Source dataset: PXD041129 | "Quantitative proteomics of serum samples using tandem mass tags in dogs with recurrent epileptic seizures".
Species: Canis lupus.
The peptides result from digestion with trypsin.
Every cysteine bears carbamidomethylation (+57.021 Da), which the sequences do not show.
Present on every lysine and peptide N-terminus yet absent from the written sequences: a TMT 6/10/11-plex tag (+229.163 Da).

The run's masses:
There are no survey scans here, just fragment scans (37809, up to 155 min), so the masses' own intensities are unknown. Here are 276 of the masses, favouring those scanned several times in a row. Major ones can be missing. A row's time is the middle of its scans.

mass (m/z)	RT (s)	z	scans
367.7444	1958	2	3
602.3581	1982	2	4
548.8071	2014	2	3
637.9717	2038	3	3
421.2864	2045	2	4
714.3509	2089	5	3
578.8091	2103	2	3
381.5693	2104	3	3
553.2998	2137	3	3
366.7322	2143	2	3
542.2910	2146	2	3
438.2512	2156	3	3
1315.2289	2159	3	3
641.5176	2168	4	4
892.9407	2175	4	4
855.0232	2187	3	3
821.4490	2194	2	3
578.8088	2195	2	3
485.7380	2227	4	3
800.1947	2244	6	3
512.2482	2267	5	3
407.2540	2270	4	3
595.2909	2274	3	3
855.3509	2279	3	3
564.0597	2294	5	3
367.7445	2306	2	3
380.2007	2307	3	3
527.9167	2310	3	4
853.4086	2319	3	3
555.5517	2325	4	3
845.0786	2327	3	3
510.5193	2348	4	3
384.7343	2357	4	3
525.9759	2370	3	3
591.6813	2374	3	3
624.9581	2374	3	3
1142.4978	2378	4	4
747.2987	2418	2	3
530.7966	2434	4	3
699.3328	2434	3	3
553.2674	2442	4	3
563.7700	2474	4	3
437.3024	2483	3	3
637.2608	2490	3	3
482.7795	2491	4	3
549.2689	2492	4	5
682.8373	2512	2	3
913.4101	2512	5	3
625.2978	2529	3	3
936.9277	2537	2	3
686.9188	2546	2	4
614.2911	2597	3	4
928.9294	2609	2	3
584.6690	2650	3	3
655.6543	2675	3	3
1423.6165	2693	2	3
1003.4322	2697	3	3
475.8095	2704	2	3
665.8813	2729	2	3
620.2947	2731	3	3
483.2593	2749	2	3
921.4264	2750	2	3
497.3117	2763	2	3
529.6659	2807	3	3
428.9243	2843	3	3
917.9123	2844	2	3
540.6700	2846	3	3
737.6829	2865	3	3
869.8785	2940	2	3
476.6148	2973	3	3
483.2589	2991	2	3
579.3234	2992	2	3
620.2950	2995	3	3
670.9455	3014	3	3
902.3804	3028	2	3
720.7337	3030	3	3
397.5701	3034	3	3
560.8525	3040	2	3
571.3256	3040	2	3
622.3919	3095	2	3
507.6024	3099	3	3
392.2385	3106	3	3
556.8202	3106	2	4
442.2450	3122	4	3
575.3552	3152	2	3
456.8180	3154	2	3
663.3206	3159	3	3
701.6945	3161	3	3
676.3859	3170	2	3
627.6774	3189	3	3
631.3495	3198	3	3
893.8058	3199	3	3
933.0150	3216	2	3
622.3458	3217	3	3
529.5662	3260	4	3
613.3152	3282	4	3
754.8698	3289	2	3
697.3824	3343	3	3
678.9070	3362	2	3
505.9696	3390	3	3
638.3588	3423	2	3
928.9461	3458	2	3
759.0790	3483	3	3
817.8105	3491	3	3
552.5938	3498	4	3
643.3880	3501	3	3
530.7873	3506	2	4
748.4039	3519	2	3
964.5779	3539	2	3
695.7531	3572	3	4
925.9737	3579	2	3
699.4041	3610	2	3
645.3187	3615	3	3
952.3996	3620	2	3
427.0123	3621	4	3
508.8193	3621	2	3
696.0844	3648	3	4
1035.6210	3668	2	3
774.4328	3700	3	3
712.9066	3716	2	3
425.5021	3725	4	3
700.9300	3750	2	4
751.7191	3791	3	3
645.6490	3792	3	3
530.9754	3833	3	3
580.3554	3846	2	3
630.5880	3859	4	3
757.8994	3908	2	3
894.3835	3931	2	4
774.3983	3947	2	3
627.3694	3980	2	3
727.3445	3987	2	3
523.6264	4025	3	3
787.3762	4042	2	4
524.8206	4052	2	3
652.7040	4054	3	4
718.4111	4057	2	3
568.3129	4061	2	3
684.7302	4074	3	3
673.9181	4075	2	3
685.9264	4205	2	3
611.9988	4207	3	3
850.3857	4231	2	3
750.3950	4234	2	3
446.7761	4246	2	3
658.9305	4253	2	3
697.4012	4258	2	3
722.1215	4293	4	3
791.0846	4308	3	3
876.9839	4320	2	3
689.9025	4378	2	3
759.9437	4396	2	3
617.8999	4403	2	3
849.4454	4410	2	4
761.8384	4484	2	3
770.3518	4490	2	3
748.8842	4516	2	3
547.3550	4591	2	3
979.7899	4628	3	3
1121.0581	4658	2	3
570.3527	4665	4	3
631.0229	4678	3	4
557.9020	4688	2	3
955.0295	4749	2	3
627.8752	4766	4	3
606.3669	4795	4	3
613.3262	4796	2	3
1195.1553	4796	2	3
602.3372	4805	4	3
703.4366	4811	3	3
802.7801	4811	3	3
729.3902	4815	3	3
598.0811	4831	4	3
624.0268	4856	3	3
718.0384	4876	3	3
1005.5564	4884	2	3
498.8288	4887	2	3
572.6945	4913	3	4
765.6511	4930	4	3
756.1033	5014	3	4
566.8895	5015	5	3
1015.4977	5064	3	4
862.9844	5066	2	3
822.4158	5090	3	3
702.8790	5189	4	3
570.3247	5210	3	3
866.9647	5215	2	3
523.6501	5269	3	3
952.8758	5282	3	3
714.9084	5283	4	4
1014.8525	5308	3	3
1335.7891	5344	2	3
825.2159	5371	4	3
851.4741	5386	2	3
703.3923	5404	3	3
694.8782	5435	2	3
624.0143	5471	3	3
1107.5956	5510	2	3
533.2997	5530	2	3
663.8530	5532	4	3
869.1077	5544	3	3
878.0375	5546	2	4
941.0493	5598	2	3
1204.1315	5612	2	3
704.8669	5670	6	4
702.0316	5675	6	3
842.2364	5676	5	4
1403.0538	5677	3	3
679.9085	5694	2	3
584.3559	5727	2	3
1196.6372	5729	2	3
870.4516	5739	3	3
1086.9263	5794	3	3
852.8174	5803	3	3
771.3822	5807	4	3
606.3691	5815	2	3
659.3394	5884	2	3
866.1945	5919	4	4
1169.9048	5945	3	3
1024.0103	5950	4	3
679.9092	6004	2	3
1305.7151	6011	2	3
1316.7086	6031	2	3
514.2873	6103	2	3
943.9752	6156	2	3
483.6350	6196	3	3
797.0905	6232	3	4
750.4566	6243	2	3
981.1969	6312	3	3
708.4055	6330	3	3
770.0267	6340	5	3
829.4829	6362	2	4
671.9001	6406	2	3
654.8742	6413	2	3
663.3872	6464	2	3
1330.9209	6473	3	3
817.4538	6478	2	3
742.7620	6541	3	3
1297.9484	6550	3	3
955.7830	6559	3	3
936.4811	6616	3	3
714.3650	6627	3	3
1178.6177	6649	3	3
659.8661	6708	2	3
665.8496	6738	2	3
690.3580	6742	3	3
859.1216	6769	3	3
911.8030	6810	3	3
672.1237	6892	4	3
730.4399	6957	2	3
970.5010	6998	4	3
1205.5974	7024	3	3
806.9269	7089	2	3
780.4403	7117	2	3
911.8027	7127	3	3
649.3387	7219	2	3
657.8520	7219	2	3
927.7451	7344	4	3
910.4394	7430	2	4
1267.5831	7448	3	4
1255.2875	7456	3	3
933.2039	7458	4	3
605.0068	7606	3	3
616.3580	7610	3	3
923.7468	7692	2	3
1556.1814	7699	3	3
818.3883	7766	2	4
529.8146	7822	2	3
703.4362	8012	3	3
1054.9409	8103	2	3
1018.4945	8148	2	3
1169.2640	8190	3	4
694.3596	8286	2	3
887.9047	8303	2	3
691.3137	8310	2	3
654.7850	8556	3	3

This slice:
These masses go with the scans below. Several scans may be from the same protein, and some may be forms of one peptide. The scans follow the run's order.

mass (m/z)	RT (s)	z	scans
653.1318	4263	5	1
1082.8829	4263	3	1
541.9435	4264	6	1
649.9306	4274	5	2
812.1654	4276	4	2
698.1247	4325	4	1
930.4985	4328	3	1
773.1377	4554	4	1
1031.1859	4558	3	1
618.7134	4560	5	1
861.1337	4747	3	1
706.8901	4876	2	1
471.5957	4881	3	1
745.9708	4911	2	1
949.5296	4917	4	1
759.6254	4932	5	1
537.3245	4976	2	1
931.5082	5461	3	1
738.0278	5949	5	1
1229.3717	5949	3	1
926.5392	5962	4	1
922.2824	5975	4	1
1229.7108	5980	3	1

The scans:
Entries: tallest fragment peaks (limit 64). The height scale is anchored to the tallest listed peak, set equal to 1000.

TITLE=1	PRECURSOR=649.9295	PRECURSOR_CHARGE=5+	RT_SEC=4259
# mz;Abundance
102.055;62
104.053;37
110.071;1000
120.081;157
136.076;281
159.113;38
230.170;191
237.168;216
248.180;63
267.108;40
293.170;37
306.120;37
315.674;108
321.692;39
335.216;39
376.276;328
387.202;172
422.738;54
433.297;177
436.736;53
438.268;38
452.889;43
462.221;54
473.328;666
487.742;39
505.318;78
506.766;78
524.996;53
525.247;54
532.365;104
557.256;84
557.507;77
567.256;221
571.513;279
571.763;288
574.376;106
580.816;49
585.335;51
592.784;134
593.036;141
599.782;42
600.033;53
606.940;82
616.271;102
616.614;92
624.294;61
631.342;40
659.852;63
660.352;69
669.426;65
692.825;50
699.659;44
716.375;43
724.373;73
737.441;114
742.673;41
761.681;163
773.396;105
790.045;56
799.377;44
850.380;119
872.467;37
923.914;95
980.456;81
Best hit: REDSEQCIHAEDFIHEGIIYTPK - high, 99%
From: Pregnancy zone protein-like (LOC611458, A0A8C0NZB9)
Explained peaks:
376.276: y1
473.328: y2
237.168: y2++
574.376: y3
737.441: y4
315.674: b3++
487.742: b6++
624.294: b8++
692.825: b9++
462.221: b9+++
850.380: b12++
567.256: b12+++
923.914: b13++
980.456: b14++
699.659: b15+++
742.673: b16+++
761.681: b17+++
799.377: b18+++
267.108: HE internal
102.055: immonium E
110.071: immonium H
120.081: immonium F
136.076: immonium Y
230.170: intact tag

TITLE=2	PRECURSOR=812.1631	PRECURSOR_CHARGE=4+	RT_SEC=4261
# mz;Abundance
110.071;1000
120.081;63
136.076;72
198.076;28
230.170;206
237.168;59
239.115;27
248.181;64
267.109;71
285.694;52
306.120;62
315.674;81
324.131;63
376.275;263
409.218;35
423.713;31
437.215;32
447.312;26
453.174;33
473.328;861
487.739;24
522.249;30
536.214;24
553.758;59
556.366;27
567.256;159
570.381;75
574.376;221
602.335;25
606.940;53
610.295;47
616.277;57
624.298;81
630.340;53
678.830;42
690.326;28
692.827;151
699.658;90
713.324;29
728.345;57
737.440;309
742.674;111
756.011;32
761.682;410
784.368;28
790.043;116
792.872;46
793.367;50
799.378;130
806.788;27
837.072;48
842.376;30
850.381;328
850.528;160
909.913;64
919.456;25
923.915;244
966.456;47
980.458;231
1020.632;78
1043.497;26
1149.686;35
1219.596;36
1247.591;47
Same neutral mass as scan 1, in a different charge state and at about the same time. Shared peaks include that scan's b16+++, b17+++, b18+++, y1, y2, y2++, y3 and y4.
Best hit: REDSEQCIHAEDFIHEGIIYTPK - high, 99%
From: Pregnancy zone protein-like (LOC611458, A0A8C0NZB9)
Explained peaks:
376.275: y1
473.328: y2
237.168: y2++
574.376: y3
737.440: y4
850.528: y5
1020.632: y7
630.340: b3
315.674: b3++
423.713: b5++
487.739: b6++
1247.591: b8
624.298: b8++
692.827: b9++
728.345: b10++
792.872: b11++
850.381: b12++
567.256: b12+++
923.915: b13++
616.277: b13+++
980.458: b14++
699.658: b15+++
742.674: b16+++
761.682: b17+++
799.378: b18+++
837.072: b19+++
556.366: y3-H2O
1219.596: a8
239.115: HE-CO internal
267.109: HE internal
306.120: HEG-H2O internal
324.131: HEG internal
437.215: IHEG internal
453.174: HAED internal
110.071: immonium H
120.081: immonium F
136.076: immonium Y
230.170: intact tag
793.367: b11++ isotope

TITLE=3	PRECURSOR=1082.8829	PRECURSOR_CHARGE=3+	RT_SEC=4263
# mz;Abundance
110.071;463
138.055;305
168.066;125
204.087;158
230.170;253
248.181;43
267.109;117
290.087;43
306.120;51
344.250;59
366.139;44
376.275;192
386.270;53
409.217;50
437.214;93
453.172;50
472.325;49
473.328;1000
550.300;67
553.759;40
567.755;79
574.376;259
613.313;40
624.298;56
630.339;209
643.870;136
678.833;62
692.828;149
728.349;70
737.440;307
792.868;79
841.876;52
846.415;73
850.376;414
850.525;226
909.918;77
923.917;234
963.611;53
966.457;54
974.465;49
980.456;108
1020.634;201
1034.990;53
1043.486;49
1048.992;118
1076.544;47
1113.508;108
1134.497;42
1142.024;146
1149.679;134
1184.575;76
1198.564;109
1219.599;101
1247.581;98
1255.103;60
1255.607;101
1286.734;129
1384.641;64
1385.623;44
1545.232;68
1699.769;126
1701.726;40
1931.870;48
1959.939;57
Best hit: REDSEQCIHAEDFIHEGIIYTPK via the M+1 peak - high, 99%
From: Pregnancy zone protein-like (LOC611458, A0A8C0NZB9)
Explained peaks:
376.275: y1
473.328: y2
574.376: y3
737.440: y4
850.525: y5
963.611: y6
1020.634: y7
1149.679: y8
1286.734: y9
643.870: y9++
386.270: b1
630.339: b3
846.415: b5
974.465: b6
1134.497: b7
567.755: b7++
1247.581: b8
624.298: b8++
1384.641: b9
692.828: b9++
728.349: b10++
792.868: b11++
1699.769: b12
850.376: b12++
923.917: b13++
1959.939: b14
980.456: b14++
1048.992: b15++
1113.508: b16++
1142.024: b17++
1198.564: b18++
1255.103: b19++
613.313: b3-NH3
841.876: b12-NH3++
1219.599: a8
1076.544: precursor-H2O+++
267.109: HE internal
437.214: IHEG internal
453.172: HAED internal
110.071: immonium H
230.170: intact tag
1255.607: b19++ isotope

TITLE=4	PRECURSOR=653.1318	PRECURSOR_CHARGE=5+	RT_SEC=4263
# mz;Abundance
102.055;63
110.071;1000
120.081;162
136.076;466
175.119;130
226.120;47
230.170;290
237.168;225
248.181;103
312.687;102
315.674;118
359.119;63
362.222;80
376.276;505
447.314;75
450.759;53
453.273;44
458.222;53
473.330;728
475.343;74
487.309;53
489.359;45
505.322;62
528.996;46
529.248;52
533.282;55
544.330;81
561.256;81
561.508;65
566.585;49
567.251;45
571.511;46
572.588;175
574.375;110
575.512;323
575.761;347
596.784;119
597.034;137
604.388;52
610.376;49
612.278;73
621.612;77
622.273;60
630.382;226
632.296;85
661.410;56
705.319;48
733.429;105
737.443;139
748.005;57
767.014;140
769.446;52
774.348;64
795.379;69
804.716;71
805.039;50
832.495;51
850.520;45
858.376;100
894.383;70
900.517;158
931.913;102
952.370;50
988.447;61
Best hit: unknown

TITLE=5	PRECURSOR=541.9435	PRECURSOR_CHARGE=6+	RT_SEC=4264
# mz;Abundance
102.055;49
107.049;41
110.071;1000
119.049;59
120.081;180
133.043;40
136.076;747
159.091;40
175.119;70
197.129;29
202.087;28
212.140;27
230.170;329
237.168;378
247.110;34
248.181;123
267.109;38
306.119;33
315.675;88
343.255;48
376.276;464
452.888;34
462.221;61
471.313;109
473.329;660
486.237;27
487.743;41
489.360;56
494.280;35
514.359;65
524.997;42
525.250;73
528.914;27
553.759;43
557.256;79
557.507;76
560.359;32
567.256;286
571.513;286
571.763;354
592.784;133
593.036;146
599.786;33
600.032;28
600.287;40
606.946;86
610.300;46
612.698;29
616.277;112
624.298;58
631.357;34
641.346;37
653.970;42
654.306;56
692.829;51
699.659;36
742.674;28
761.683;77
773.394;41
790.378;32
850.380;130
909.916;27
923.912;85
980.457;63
Best hit: REDSEQCIHAEDFIHEGIIYTPK via the M+1 peak - high, 99%
From: Pregnancy zone protein-like (LOC611458, A0A8C0NZB9)
Explained peaks:
376.276: y1
473.329: y2
237.168: y2++
315.675: b3++
487.743: b6++
624.298: b8++
692.829: b9++
462.221: b9+++
528.914: b11+++
850.380: b12++
567.256: b12+++
923.912: b13++
616.277: b13+++
980.457: b14++
653.970: b14+++
699.659: b15+++
742.674: b16+++
761.683: b17+++
267.109: HE internal
102.055: immonium E
110.071: immonium H
120.081: immonium F
133.043: immonium C(cam)
136.076: immonium Y
230.170: intact tag
654.306: b14+++ isotope

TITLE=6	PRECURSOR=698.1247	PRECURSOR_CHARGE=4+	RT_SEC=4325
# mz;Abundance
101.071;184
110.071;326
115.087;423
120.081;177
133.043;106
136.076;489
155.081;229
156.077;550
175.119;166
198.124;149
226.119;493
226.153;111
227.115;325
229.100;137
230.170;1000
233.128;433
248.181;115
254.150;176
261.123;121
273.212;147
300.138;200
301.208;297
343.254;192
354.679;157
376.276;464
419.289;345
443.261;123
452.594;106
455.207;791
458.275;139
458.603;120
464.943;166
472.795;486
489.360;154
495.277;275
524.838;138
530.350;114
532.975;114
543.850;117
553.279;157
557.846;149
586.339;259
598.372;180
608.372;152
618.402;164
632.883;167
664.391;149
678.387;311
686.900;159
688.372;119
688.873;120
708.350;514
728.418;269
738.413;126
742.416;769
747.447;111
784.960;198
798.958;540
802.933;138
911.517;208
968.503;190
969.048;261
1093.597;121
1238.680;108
Best hit: IHKPNFCQLPQPYPGVPMAH - high, 99%
From: Pregnancy zone protein-like (LOC611458, A0A8C0NZB9)
Explained peaks:
156.077: y1
227.115: y2
455.207: y4
708.350: y7
354.679: y7++
343.254: b1
419.289: b3++
524.838: b5++
598.372: b6++
678.387: b7++
452.594: b7+++
742.416: b8++
495.277: b8+++
798.958: b9++
532.975: b9+++
911.517: b11++
155.081: PG internal
198.124: PQ-CO internal
226.119: PQ internal
229.100: PM internal
233.128: PY-CO internal
254.150: PGV internal
261.123: PY internal
300.138: PMA internal
553.279: PGVPMA internal
101.071: immonium Q
110.071: immonium H
120.081: immonium F
133.043: immonium C(cam)
136.076: immonium Y
230.170: intact tag

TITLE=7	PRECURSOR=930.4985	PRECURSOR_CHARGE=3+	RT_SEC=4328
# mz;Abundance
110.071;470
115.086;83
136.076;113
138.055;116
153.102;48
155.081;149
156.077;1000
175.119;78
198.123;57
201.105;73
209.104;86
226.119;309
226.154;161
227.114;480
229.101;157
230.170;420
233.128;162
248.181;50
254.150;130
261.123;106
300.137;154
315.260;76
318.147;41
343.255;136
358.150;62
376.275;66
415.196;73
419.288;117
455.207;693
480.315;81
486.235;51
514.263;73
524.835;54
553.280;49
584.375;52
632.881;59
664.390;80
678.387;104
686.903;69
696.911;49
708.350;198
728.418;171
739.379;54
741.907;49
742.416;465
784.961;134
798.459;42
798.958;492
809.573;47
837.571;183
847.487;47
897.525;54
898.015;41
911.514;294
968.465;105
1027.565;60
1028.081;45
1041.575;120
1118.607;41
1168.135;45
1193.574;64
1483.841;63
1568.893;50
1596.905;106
Same neutral mass as scan 6, at another charge and at about the same time. Shared peaks include scan 6's b7++, b8++, b9++, b11++, y1, y2, y4 and y7.
Best hit: IHKPNFCQLPQPYPGVPMAH - high, 99%
From: Pregnancy zone protein-like (LOC611458, A0A8C0NZB9)
Explained peaks:
156.077: y1
227.114: y2
358.150: y3
455.207: y4
708.350: y7
968.465: y9
1193.574: y11
343.255: b1
480.315: b2
837.571: b3
419.288: b3++
524.835: b5++
678.387: b7++
742.416: b8++
1596.905: b9
798.958: b9++
847.487: b10++
911.514: b11++
1041.575: b13++
1118.607: b15++
1168.135: b16++
209.104: y2-H2O
315.260: a1
809.573: a3
155.081: PG internal
198.123: PQ-CO internal
201.105: PM-CO internal
226.119: PQ internal
229.101: PM internal
233.128: PY-CO internal
254.150: PGV internal
261.123: PY internal
300.137: PMA internal
318.147: YPG internal
415.196: PYPG internal
486.235: PQPY internal
514.263: PYPGV internal
553.280: PGVPMA internal
110.071: immonium H
136.076: immonium Y
230.170: intact tag

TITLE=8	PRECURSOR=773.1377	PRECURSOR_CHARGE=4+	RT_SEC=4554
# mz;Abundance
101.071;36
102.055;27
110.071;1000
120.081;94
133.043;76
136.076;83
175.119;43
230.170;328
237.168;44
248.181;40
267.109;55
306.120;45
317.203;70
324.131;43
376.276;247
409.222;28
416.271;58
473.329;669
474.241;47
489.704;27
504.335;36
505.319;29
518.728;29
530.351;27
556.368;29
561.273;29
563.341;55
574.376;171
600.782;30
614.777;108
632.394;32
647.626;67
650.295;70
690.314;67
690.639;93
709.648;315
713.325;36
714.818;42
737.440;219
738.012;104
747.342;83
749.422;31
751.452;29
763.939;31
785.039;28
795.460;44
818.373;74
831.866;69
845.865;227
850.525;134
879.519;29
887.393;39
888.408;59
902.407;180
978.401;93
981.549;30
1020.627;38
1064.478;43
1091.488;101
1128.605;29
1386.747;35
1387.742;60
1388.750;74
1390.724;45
Against scan 1, this peptide measures about 156.09 Da lighter. Shared peaks include that scan's y1, y2, y2++, y3 and y4. Moved by the same mass, divided by the ion's charge: that scan's b9++ to 614.777 (b8++ here), b13++ to 845.865 (b12++ here), b14++ to 902.407 (b13++ here), b15+++ to 647.626 (b14+++ here), b16+++ to 690.639 (b15+++ here).
Best hit: EDSEQCIHAEDFIHEGIIYTPK - high, 99%
From: Pregnancy zone protein-like (LOC611458, A0A8C0NZB9)
Explained peaks:
376.276: y1
473.329: y2
237.168: y2++
574.376: y3
737.440: y4
850.525: y5
1020.627: y7
474.241: b2
561.273: b3
690.314: b4
818.373: b5
978.401: b6
1091.488: b7
614.777: b8++
650.295: b9++
714.818: b10++
845.865: b12++
902.407: b13++
647.626: b14+++
690.639: b15+++
709.648: b16+++
747.342: b17+++
785.039: b18+++
556.368: y3-H2O
267.109: HE internal
306.120: HEG-H2O internal
324.131: HEG internal
101.071: immonium Q
102.055: immonium E
110.071: immonium H
120.081: immonium F
133.043: immonium C(cam)
136.076: immonium Y
230.170: intact tag

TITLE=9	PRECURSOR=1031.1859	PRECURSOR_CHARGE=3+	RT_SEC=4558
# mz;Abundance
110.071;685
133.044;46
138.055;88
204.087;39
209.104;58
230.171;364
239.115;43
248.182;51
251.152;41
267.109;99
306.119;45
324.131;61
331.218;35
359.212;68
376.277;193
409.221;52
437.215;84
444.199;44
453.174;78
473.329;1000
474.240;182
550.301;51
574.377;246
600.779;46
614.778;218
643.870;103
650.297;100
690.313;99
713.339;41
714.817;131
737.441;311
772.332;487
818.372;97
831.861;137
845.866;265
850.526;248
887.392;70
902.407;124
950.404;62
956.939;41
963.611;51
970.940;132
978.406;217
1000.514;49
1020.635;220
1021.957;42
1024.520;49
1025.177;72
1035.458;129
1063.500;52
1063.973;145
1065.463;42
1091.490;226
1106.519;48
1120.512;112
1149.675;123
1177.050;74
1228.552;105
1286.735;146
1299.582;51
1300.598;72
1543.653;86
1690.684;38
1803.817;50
Best hit: EDSEQCIHAEDFIHEGIIYTPK via the M+2 peak - high, 99%
From: Pregnancy zone protein-like (LOC611458, A0A8C0NZB9)
Explained peaks:
376.277: y1
473.329: y2
574.377: y3
737.441: y4
850.526: y5
963.611: y6
1020.635: y7
1149.675: y8
1286.735: y9
643.870: y9++
359.212: b1
474.240: b2
690.313: b4
818.372: b5
978.406: b6
1091.490: b7
1228.552: b8
614.778: b8++
1299.582: b9
650.297: b9++
714.817: b10++
1543.653: b11
772.332: b11++
845.866: b12++
1803.817: b13
902.407: b13++
970.940: b14++
1035.458: b15++
1063.973: b16++
1120.512: b17++
1177.050: b18++
1300.598: b20-NH3++
331.218: a1
950.404: a6
1063.500: a7
1024.520: precursor-H2O+++
209.104: HA internal
239.115: HE-CO internal
251.152: IH internal
267.109: HE internal
306.119: HEG-H2O internal
324.131: HEG internal
437.215: IHEG internal
453.174: HAED internal
110.071: immonium H
133.044: immonium C(cam)
230.171: intact tag

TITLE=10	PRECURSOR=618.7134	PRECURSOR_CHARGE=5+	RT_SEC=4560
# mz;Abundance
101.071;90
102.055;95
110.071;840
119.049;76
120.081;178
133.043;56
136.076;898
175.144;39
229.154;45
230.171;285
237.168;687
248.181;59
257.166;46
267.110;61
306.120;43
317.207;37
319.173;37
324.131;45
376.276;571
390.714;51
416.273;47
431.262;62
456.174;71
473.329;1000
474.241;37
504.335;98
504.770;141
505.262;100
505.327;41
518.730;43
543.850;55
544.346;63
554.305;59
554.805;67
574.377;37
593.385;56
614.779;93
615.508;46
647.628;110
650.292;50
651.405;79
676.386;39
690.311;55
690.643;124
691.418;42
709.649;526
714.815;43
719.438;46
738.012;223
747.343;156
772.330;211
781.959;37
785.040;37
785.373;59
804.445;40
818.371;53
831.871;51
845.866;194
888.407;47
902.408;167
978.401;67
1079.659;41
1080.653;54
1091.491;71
Same neutral mass as scan 8, at another charge and at about the same time. The peaks in common include that scan's b15+++, b16+++, b17+++, b18+++, y1, y2, y2++ and y3.
Best hit: EDSEQCIHAEDFIHEGIIYTPK - high, 99%
From: Pregnancy zone protein-like (LOC611458, A0A8C0NZB9)
Explained peaks:
376.276: y1
473.329: y2
237.168: y2++
574.377: y3
474.241: b2
690.311: b4
818.371: b5
978.401: b6
1091.491: b7
614.779: b8++
650.292: b9++
714.815: b10++
772.330: b11++
845.866: b12++
902.408: b13++
647.628: b14+++
690.643: b15+++
709.649: b16+++
747.343: b17+++
785.040: b18+++
267.110: HE internal
306.120: HEG-H2O internal
324.131: HEG internal
101.071: immonium Q
102.055: immonium E
110.071: immonium H
120.081: immonium F
133.043: immonium C(cam)
136.076: immonium Y
230.171: intact tag
785.373: b18+++ isotope

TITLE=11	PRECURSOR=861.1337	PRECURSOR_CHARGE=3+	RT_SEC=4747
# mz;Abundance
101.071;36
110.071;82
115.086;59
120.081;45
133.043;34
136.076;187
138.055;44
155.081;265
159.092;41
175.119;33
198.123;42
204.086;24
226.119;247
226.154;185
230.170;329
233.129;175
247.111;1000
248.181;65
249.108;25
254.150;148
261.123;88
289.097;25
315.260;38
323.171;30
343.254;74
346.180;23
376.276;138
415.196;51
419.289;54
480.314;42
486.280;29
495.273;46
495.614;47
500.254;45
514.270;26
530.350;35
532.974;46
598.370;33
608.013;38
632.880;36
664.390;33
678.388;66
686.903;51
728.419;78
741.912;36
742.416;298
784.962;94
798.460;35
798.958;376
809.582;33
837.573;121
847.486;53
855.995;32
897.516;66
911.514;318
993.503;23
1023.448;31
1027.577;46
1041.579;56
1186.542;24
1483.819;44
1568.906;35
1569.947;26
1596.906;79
Relative to scan 6, this peptide measures about 208.09 Da lighter. Shared peaks include scan 6's b1, b3++, b6++, b7++, b8++, b9++ and b11++. Moved by the same mass: scan 6's y4 to 247.111 (y2 here), y7 to 500.254 (y5 here).
Best hit: IHKPNFCQLPQPYPGVPM - high, 99%
From: Pregnancy zone protein-like (LOC611458, A0A8C0NZB9)
Explained peaks:
247.111: y2
346.180: y3
500.254: y5
343.254: b1
480.314: b2
837.573: b3
419.289: b3++
598.370: b6++
678.388: b7++
1483.819: b8
742.416: b8++
1596.906: b9
798.958: b9++
847.486: b10++
911.514: b11++
1041.579: b13++
315.260: a1
809.582: a3
1568.906: a9
155.081: PG internal
198.123: PQ-CO internal
226.119: PQ internal
233.129: PY-CO internal
254.150: PGV internal
261.123: PY internal
289.097: CQ internal
323.171: PQP internal
415.196: PYPG internal
514.270: PYPGV internal
101.071: immonium Q
110.071: immonium H
120.081: immonium F
133.043: immonium C(cam)
136.076: immonium Y
230.170: intact tag

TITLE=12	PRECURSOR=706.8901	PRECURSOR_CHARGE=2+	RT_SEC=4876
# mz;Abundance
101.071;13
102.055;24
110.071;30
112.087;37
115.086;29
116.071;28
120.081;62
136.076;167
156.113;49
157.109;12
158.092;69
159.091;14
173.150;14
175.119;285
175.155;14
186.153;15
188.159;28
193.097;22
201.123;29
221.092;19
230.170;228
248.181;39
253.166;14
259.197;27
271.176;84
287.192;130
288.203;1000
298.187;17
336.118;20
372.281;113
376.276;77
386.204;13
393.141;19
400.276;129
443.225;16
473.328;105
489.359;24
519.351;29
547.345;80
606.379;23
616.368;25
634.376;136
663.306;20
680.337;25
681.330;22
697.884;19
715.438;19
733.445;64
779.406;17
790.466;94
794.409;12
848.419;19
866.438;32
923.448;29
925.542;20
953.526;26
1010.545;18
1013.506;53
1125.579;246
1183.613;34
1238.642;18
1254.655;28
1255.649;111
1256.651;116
Best hit: GIFSVGYGDLR - high, 99%
From: Pregnancy zone protein-like (LOC611458, A0A8C0NZB9)
Explained peaks:
175.119: y1
288.203: y2
680.337: y6
779.406: y7
866.438: y8
1013.506: y9
287.192: b1
400.276: b2
547.345: b3
634.376: b4
733.445: b5
790.466: b6
953.526: b7
1010.545: b8
1125.579: b9
157.109: y1-H2O
158.092: y1-NH3
271.176: y2-NH3
386.204: y3-NH3
443.225: y4-NH3
663.306: y6-NH3
848.419: y8-H2O
616.368: b4-H2O
715.438: b5-H2O
259.197: a1
372.281: a2
519.351: a3
606.379: a4
697.884: precursor-H2O++
193.097: GY-CO internal
221.092: GY internal
336.118: YGD internal
393.141: GYGD internal
112.087: immonium R-NH3
120.081: immonium F
136.076: immonium Y
230.170: intact tag

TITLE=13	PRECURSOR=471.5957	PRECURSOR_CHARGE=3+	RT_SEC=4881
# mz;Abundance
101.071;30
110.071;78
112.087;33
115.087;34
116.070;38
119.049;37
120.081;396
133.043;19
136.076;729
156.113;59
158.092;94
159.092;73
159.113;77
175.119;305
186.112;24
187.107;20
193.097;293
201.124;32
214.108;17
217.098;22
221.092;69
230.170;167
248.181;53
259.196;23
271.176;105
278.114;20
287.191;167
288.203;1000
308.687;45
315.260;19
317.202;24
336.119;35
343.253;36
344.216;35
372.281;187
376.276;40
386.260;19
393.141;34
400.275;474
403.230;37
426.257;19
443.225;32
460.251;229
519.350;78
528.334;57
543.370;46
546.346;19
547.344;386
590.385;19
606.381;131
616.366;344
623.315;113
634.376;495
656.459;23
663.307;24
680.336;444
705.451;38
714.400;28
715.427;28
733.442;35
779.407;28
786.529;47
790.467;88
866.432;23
The same neutral mass as scan 12, in a different charge state and at about the same time. Recurring here: that scan's b4, b5, b6, y1, y2, y6, y7 and y8.
Best hit: GIFSVGYGDLR - high, 99%
From: Pregnancy zone protein-like (LOC611458, A0A8C0NZB9)
Explained peaks:
175.119: y1
288.203: y2
403.230: y3
460.251: y4
623.315: y5
680.336: y6
779.407: y7
866.432: y8
287.191: b1
400.275: b2
547.344: b3
634.376: b4
733.442: b5
790.467: b6
158.092: y1-NH3
271.176: y2-NH3
443.225: y4-NH3
663.307: y6-NH3
616.366: b4-H2O
715.427: b5-H2O
259.196: a1
372.281: a2
519.350: a3
606.381: a4
705.451: a5
159.113: SV-CO internal
187.107: SV internal
193.097: GY-CO internal
221.092: GY internal
278.114: GYG internal
336.119: YGD internal
393.141: GYGD internal
112.087: immonium R-NH3
120.081: immonium F
136.076: immonium Y
230.170: intact tag

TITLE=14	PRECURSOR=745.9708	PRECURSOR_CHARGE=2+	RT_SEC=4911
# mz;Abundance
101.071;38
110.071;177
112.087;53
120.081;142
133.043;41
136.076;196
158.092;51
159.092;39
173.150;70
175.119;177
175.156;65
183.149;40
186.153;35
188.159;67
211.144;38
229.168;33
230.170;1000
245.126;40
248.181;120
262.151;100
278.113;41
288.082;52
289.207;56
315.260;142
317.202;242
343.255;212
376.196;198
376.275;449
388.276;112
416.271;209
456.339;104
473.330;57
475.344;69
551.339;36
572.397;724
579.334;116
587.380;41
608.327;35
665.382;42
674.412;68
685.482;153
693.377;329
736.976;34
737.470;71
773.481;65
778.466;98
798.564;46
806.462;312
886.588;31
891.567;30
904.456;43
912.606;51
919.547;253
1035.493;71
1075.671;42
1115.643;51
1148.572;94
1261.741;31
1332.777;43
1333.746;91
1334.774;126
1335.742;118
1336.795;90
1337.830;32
Best hit: SVYNLLPVK - high, 99%
From: Pregnancy zone protein-like (LOC611458, A0A8C0NZB9)
Explained peaks:
376.275: y1
475.344: y2
572.397: y3
685.482: y4
798.564: y5
912.606: y6
1075.671: y7
317.202: b1
416.271: b2
579.334: b3
693.377: b4
806.462: b5
919.547: b6
289.207: a1
388.276: a2
551.339: a3
665.382: a4
778.466: a5
183.149: LP-CO internal
211.144: LP internal
278.113: YN internal
136.076: immonium Y
230.170: intact tag

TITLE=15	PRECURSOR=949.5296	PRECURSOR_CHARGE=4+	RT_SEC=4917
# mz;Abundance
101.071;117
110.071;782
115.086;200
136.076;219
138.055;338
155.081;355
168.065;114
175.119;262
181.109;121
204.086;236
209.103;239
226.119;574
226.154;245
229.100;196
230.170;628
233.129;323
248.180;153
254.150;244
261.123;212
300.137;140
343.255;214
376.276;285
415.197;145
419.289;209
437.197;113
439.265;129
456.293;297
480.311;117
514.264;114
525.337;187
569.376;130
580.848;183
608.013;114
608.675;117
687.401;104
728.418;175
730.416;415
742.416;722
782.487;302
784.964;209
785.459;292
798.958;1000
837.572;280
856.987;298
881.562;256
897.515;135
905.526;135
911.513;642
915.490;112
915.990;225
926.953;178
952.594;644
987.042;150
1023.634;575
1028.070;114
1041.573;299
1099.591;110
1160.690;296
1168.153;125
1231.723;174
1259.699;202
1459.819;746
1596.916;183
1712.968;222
Best hit: IHKPNFCQLPQPYPGVPMAHAAVNVLPLAR via the M+1 peak - high, 99%
From: Pregnancy zone protein-like (LOC611458, A0A8C0NZB9)
Explained peaks:
175.119: y1
456.293: y4
569.376: y5
782.487: y7
881.562: y8
952.594: y9
1023.634: y10
1160.690: y11
580.848: y11++
1231.723: y12
1459.819: y14
730.416: y14++
1712.968: y17
856.987: y17++
987.042: y19++
1099.591: y21++
343.255: b1
480.311: b2
837.572: b3
419.289: b3++
742.416: b8++
1596.916: b9
798.958: b9++
911.513: b11++
608.013: b11+++
1041.573: b13++
1168.153: b16++
439.265: y4-NH3
155.081: PG internal
181.109: AH-CO internal
209.103: AH internal
226.119: PQ internal
229.100: PM internal
233.129: PY-CO internal
254.150: PGV internal
261.123: PY internal
300.137: PMA internal
415.197: PYPG internal
437.197: PMAH internal
514.264: PYPGV internal
101.071: immonium Q
110.071: immonium H
136.076: immonium Y
230.170: intact tag

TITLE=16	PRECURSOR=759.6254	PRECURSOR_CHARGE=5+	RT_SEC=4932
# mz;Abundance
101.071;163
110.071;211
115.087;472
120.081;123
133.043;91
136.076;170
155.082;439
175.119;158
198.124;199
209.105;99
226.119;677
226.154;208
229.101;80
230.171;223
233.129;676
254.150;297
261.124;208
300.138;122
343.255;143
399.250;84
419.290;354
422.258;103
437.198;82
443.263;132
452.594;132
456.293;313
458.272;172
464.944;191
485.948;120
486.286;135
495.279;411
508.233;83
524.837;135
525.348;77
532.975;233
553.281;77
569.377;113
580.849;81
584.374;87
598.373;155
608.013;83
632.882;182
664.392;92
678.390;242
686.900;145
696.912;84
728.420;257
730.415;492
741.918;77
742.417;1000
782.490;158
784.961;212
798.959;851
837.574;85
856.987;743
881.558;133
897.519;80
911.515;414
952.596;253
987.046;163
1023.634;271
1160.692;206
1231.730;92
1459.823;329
Compared with scan 7, the neutral mass is about 1004.62 Da heavier. Shared peaks include that scan's b1, b3, b3++, b5++, b7++, b8++, b9++ and b11++. Moved by the same mass: that scan's y1 to 1160.692 (y11 here), y2 to 1231.730 (y12 here), y4 to 1459.823 (y14 here).
Best hit: IHKPNFCQLPQPYPGVPMAHAAVNVLPLAR - high, 99%
From: Pregnancy zone protein-like (LOC611458, A0A8C0NZB9)
Explained peaks:
175.119: y1
456.293: y4
569.377: y5
782.490: y7
881.558: y8
952.596: y9
1023.634: y10
1160.692: y11
580.849: y11++
1231.730: y12
1459.823: y14
730.415: y14++
856.987: y17++
987.046: y19++
343.255: b1
837.574: b3
419.290: b3++
524.837: b5++
598.373: b6++
399.250: b6+++
678.390: b7++
452.594: b7+++
742.417: b8++
495.279: b8+++
798.959: b9++
532.975: b9+++
911.515: b11++
608.013: b11+++
155.082: PG internal
198.124: PQ-CO internal
209.105: AH internal
226.119: PQ internal
229.101: PM internal
233.129: PY-CO internal
254.150: PGV internal
261.124: PY internal
300.138: PMA internal
437.198: PMAH internal
508.233: PMAHA internal
553.281: PGVPMA internal
101.071: immonium Q
110.071: immonium H
120.081: immonium F
133.043: immonium C(cam)
136.076: immonium Y
230.171: intact tag

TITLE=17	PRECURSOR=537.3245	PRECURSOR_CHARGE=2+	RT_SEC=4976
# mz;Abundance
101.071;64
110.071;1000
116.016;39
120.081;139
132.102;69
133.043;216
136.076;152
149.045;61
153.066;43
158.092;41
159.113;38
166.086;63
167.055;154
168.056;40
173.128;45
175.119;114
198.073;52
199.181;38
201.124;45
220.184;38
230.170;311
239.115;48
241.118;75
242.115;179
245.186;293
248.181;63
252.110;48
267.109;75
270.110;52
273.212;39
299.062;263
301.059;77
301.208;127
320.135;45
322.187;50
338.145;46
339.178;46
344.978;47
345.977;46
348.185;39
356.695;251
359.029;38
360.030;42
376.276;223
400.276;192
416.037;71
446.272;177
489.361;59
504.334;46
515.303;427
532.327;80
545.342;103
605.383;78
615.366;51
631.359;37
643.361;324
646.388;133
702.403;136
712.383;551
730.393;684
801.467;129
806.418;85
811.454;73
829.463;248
Best hit: AVDQSVLL - high, 99%
From: Pregnancy zone protein-like (LOC611458, A0A8C0NZB9)
Explained peaks:
132.102: y1
245.186: y2
301.208: b1
400.276: b2
515.303: b3
643.361: b4
730.393: b5
829.463: b6
712.383: b5-H2O
811.454: b6-H2O
273.212: a1
615.366: a4
702.403: a5
801.467: a6
101.071: immonium Q
230.170: intact tag

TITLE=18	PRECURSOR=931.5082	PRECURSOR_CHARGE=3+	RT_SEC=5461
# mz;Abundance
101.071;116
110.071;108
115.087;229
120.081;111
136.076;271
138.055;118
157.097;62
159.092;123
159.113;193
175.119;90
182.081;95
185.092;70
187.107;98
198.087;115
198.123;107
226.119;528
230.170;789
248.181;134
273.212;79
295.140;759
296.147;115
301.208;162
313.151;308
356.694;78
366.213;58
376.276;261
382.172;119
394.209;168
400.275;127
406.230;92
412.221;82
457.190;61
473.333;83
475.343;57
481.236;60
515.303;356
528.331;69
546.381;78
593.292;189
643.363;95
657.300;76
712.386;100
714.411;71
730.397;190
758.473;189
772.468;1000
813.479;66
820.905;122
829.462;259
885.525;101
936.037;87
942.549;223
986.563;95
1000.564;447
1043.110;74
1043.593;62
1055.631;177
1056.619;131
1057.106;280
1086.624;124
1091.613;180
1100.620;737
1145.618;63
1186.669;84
Against scan 17, the neutral mass is about 1718.87 Da heavier. The peaks in common include that scan's b1, b2, b3, b4, b5 and b6.
Best hit: AVDQSVLLMKPETELSPQSVY - high, 99%
From: Pregnancy zone protein-like (LOC611458, A0A8C0NZB9)
Explained peaks:
182.081: y1
593.292: y5
301.208: b1
400.275: b2
515.303: b3
643.363: b4
730.397: b5
829.462: b6
942.549: b7
1055.631: b8
1186.669: b9
772.468: b10++
885.525: b12++
936.037: b13++
1000.564: b14++
1057.106: b15++
1100.620: b16++
712.386: b5-H2O
1091.613: b16-H2O++
273.212: a1
157.097: SP-CO internal
159.113: SV-CO internal
185.092: SP internal
187.107: SV internal
198.123: PQ-CO internal
226.119: PQ internal
295.140: SPQ-H2O internal
313.151: SPQ internal
412.221: PQSV internal
457.190: PETE internal
101.071: immonium Q
136.076: immonium Y
230.170: intact tag

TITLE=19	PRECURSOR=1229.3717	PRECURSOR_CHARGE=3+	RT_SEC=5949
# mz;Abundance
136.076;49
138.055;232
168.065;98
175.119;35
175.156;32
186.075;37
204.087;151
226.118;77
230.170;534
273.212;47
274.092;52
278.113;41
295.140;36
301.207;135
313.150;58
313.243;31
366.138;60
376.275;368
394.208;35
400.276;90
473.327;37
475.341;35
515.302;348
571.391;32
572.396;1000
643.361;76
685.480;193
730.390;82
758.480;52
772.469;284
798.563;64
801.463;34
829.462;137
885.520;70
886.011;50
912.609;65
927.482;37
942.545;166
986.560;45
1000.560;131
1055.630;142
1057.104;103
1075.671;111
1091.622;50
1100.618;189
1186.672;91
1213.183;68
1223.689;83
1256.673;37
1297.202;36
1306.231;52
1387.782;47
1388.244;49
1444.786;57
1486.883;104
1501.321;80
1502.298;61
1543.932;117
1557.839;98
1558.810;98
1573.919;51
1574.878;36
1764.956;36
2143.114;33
Compared with scan 18, this peptide measures about 893.59 Da heavier. Shared peaks include that scan's b7, b8, b9, b10++, b12++, b14++, b15++ and b16++. Moved by the same mass: that scan's y1 to 1075.671 (y7 here), y5 to 1486.883 (y11 here).
Best hit: AVDQSVLLMKPETELSPQSVYNLLPVK - high, 99%
From: Pregnancy zone protein-like (LOC611458, A0A8C0NZB9)
Explained peaks:
376.275: y1
475.341: y2
572.396: y3
685.480: y4
798.563: y5
912.609: y6
1075.671: y7
1486.883: y11
1573.919: y12
301.207: b1
400.276: b2
515.302: b3
643.361: b4
730.390: b5
829.462: b6
942.545: b7
1055.630: b8
1186.672: b9
1543.932: b10
772.469: b10++
885.520: b12++
1000.560: b14++
1057.104: b15++
1100.618: b16++
1213.183: b18++
1306.231: b20++
1444.786: b22++
1501.321: b23++
1091.622: b16-H2O++
273.212: a1
801.463: a6
1223.689: precursor-NH3+++
226.118: PQ internal
278.113: YN internal
295.140: SPQ-H2O internal
313.150: SPQ internal
136.076: immonium Y
230.170: intact tag

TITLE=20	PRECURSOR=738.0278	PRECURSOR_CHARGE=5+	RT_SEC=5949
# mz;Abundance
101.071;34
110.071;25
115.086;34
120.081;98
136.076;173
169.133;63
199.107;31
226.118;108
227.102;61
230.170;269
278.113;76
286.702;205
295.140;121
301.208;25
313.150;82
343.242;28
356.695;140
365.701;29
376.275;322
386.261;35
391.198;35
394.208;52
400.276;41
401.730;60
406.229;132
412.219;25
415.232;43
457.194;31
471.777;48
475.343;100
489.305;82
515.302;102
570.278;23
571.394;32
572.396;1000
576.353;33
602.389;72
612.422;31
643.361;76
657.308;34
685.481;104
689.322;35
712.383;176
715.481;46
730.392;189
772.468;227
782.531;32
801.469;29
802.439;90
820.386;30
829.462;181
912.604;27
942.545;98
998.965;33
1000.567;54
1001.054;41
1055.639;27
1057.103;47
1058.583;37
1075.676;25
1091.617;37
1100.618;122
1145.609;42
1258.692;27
Same neutral mass as scan 19, at another charge and at about the same time. Recurring here: that scan's b15++, b16++, y1, y2, y3, y4, y6 and y7.
Best hit: AVDQSVLLMKPETELSPQSVYNLLPVK - high, 99%
From: Pregnancy zone protein-like (LOC611458, A0A8C0NZB9)
Explained peaks:
376.275: y1
475.343: y2
572.396: y3
286.702: y3++
685.481: y4
343.242: y4++
912.604: y6
1075.676: y7
301.208: b1
400.276: b2
515.302: b3
643.361: b4
730.392: b5
829.462: b6
942.545: b7
1055.639: b8
772.468: b10++
1000.567: b14++
1057.103: b15++
1100.618: b16++
712.383: b5-H2O
1091.617: b16-H2O++
801.469: a6
199.107: PE-CO internal
226.118: PQ internal
227.102: PE internal
278.113: YN internal
295.140: SPQ-H2O internal
313.150: SPQ internal
391.198: YNL internal
412.219: PQSV internal
457.194: PETE internal
489.305: MK internal
570.278: PETEL internal
602.389: LMK internal
657.308: PETELS internal
689.322: PQSVYN internal
101.071: immonium Q
136.076: immonium Y
230.170: intact tag

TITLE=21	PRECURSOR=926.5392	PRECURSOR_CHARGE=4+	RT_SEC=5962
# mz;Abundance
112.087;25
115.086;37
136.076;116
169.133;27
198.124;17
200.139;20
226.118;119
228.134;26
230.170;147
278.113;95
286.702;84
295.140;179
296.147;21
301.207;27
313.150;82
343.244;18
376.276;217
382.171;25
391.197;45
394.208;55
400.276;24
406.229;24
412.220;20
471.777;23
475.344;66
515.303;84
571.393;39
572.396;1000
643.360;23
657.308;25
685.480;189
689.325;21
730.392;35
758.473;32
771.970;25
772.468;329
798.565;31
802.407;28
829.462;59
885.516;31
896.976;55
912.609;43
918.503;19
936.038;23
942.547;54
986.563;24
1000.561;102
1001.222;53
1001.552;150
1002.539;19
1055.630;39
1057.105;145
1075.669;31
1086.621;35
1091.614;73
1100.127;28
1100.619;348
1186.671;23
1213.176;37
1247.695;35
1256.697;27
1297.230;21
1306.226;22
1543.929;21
Best hit: AVDQSVLLMKPETELSP[Oxidation]QSVYNLLPVK via the M+1 peak - fairly high, 90%
From: Pregnancy zone protein-like (LOC611458, A0A8C0NZB9)
Explained peaks:
376.276: y1
475.344: y2
572.396: y3
286.702: y3++
685.480: y4
343.244: y4++
798.565: y5
912.609: y6
1075.669: y7
301.207: b1
400.276: b2
515.303: b3
643.360: b4
730.392: b5
829.462: b6
942.547: b7
1055.630: b8
1186.671: b9
1543.929: b10
772.468: b10++
885.516: b12++
936.038: b13++
1000.561: b14++
1057.105: b15++
1100.619: b16++
1091.614: b16-H2O++
200.139: NL-CO internal
228.134: NL internal
278.113: YN internal
391.197: YNL internal
657.308: PETELS internal
136.076: immonium Y
230.170: intact tag

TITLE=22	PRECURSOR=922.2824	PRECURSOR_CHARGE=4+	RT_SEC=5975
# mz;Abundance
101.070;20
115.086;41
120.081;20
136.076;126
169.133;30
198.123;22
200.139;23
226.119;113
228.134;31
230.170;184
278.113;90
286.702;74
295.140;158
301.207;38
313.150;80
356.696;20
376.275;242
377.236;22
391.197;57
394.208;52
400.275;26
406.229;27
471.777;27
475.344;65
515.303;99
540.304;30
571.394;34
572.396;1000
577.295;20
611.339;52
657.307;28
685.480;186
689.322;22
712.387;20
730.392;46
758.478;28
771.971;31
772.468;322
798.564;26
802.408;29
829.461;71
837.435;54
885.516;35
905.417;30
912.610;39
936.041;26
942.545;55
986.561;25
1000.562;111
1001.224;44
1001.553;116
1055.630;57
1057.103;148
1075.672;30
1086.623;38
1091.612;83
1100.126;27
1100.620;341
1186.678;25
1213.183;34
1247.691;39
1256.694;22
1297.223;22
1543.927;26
Same neutral mass as scan 20, in a different charge state and at about the same time. Shared peaks include scan 20's b16++, y1, y2, y3, y3++, y4, y6 and y7.
Best hit: AVDQSVLLMKPETELSPQSVYNLLPVK - high, 99%
From: Pregnancy zone protein-like (LOC611458, A0A8C0NZB9)
Explained peaks:
376.275: y1
475.344: y2
572.396: y3
286.702: y3++
685.480: y4
798.564: y5
912.610: y6
1075.672: y7
301.207: b1
400.275: b2
515.303: b3
730.392: b5
829.461: b6
942.545: b7
1055.630: b8
1186.678: b9
1543.927: b10
772.468: b10++
885.516: b12++
936.041: b13++
1000.562: b14++
1057.103: b15++
1100.620: b16++
1213.183: b18++
1256.694: b19++
712.387: b5-H2O
1091.612: b16-H2O++
1247.691: b19-H2O++
1297.223: b20-H2O++
198.123: PQ-CO internal
200.139: NL-CO internal
226.119: PQ internal
228.134: NL internal
278.113: YN internal
295.140: SPQ-H2O internal
313.150: SPQ internal
391.197: YNL internal
657.307: PETELS internal
689.322: PQSVYN internal
101.070: immonium Q
136.076: immonium Y
230.170: intact tag

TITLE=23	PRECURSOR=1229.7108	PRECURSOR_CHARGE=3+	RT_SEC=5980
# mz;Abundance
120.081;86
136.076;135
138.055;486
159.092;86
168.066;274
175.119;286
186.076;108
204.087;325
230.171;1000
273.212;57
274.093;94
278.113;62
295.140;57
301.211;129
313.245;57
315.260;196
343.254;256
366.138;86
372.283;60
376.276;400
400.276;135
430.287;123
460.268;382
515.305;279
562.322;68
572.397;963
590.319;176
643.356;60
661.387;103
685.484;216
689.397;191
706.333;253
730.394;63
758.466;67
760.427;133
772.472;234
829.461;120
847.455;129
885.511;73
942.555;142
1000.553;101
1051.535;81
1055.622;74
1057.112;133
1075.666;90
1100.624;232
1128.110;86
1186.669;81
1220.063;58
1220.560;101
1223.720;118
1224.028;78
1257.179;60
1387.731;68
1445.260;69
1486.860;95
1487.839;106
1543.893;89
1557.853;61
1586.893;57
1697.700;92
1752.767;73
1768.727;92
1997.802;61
Best hit: AVDQSVLLMKPETELSPQSVYNLLPVK via the M+1 peak - fairly high, 95%
From: Pregnancy zone protein-like (LOC611458, A0A8C0NZB9)
Explained peaks:
376.276: y1
572.397: y3
685.484: y4
1075.666: y7
1486.860: y11
301.211: b1
400.276: b2
515.305: b3
643.356: b4
730.394: b5
829.461: b6
942.555: b7
1055.622: b8
1186.669: b9
772.472: b10++
885.511: b12++
1000.553: b14++
1057.112: b15++
1100.624: b16++
1387.731: b21++
1557.853: b24++
273.212: a1
372.283: a2
1223.720: precursor-NH3+++
136.076: immonium Y
230.171: intact tag

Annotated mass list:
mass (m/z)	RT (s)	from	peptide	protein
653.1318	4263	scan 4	not assigned	-
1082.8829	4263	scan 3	REDSEQCIHAEDFIHEGIIYTPK via the M+1 peak	Pregnancy zone protein-like (A0A8C0NZB9)
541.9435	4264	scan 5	REDSEQCIHAEDFIHEGIIYTPK via the M+1 peak	Pregnancy zone protein-like (A0A8C0NZB9)
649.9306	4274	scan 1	REDSEQCIHAEDFIHEGIIYTPK	Pregnancy zone protein-like (A0A8C0NZB9)
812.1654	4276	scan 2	REDSEQCIHAEDFIHEGIIYTPK	Pregnancy zone protein-like (A0A8C0NZB9)
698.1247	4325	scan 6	IHKPNFCQLPQPYPGVPMAH	Pregnancy zone protein-like (A0A8C0NZB9)
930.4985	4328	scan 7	IHKPNFCQLPQPYPGVPMAH	Pregnancy zone protein-like (A0A8C0NZB9)
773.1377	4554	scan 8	EDSEQCIHAEDFIHEGIIYTPK	Pregnancy zone protein-like (A0A8C0NZB9)
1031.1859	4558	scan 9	EDSEQCIHAEDFIHEGIIYTPK via the M+2 peak	Pregnancy zone protein-like (A0A8C0NZB9)
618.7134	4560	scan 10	EDSEQCIHAEDFIHEGIIYTPK	Pregnancy zone protein-like (A0A8C0NZB9)
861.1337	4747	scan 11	IHKPNFCQLPQPYPGVPM	Pregnancy zone protein-like (A0A8C0NZB9)
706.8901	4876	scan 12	GIFSVGYGDLR	Pregnancy zone protein-like (A0A8C0NZB9)
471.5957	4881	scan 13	GIFSVGYGDLR	Pregnancy zone protein-like (A0A8C0NZB9)
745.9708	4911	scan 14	SVYNLLPVK	Pregnancy zone protein-like (A0A8C0NZB9)
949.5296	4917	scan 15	IHKPNFCQLPQPYPGVPMAHAAVNVLPLAR via the M+1 peak	Pregnancy zone protein-like (A0A8C0NZB9)
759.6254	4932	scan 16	IHKPNFCQLPQPYPGVPMAHAAVNVLPLAR	Pregnancy zone protein-like (A0A8C0NZB9)
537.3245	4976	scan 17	AVDQSVLL	Pregnancy zone protein-like (A0A8C0NZB9)
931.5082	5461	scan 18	AVDQSVLLMKPETELSPQSVY	Pregnancy zone protein-like (A0A8C0NZB9)
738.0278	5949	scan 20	AVDQSVLLMKPETELSPQSVYNLLPVK	Pregnancy zone protein-like (A0A8C0NZB9)
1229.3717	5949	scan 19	AVDQSVLLMKPETELSPQSVYNLLPVK	Pregnancy zone protein-like (A0A8C0NZB9)
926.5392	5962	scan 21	AVDQSVLLMKPETELSP[Oxidation]QSVYNLLPVK via the M+1 peak	Pregnancy zone protein-like (A0A8C0NZB9)
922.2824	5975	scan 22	AVDQSVLLMKPETELSPQSVYNLLPVK	Pregnancy zone protein-like (A0A8C0NZB9)
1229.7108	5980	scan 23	AVDQSVLLMKPETELSPQSVYNLLPVK via the M+1 peak	Pregnancy zone protein-like (A0A8C0NZB9)

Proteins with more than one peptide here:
- Scans 1, 2, 3, 5, 6, 7, 8, 9, 10, 11, 12, 13, 14, 15, 16, 17, 18, 19, 20, 21, 22 and 23: 10 peptides of Pregnancy zone protein-like (LOC611458, A0A8C0NZB9). These scans cover residues 596-656 and 681-710 of its 1478 residues.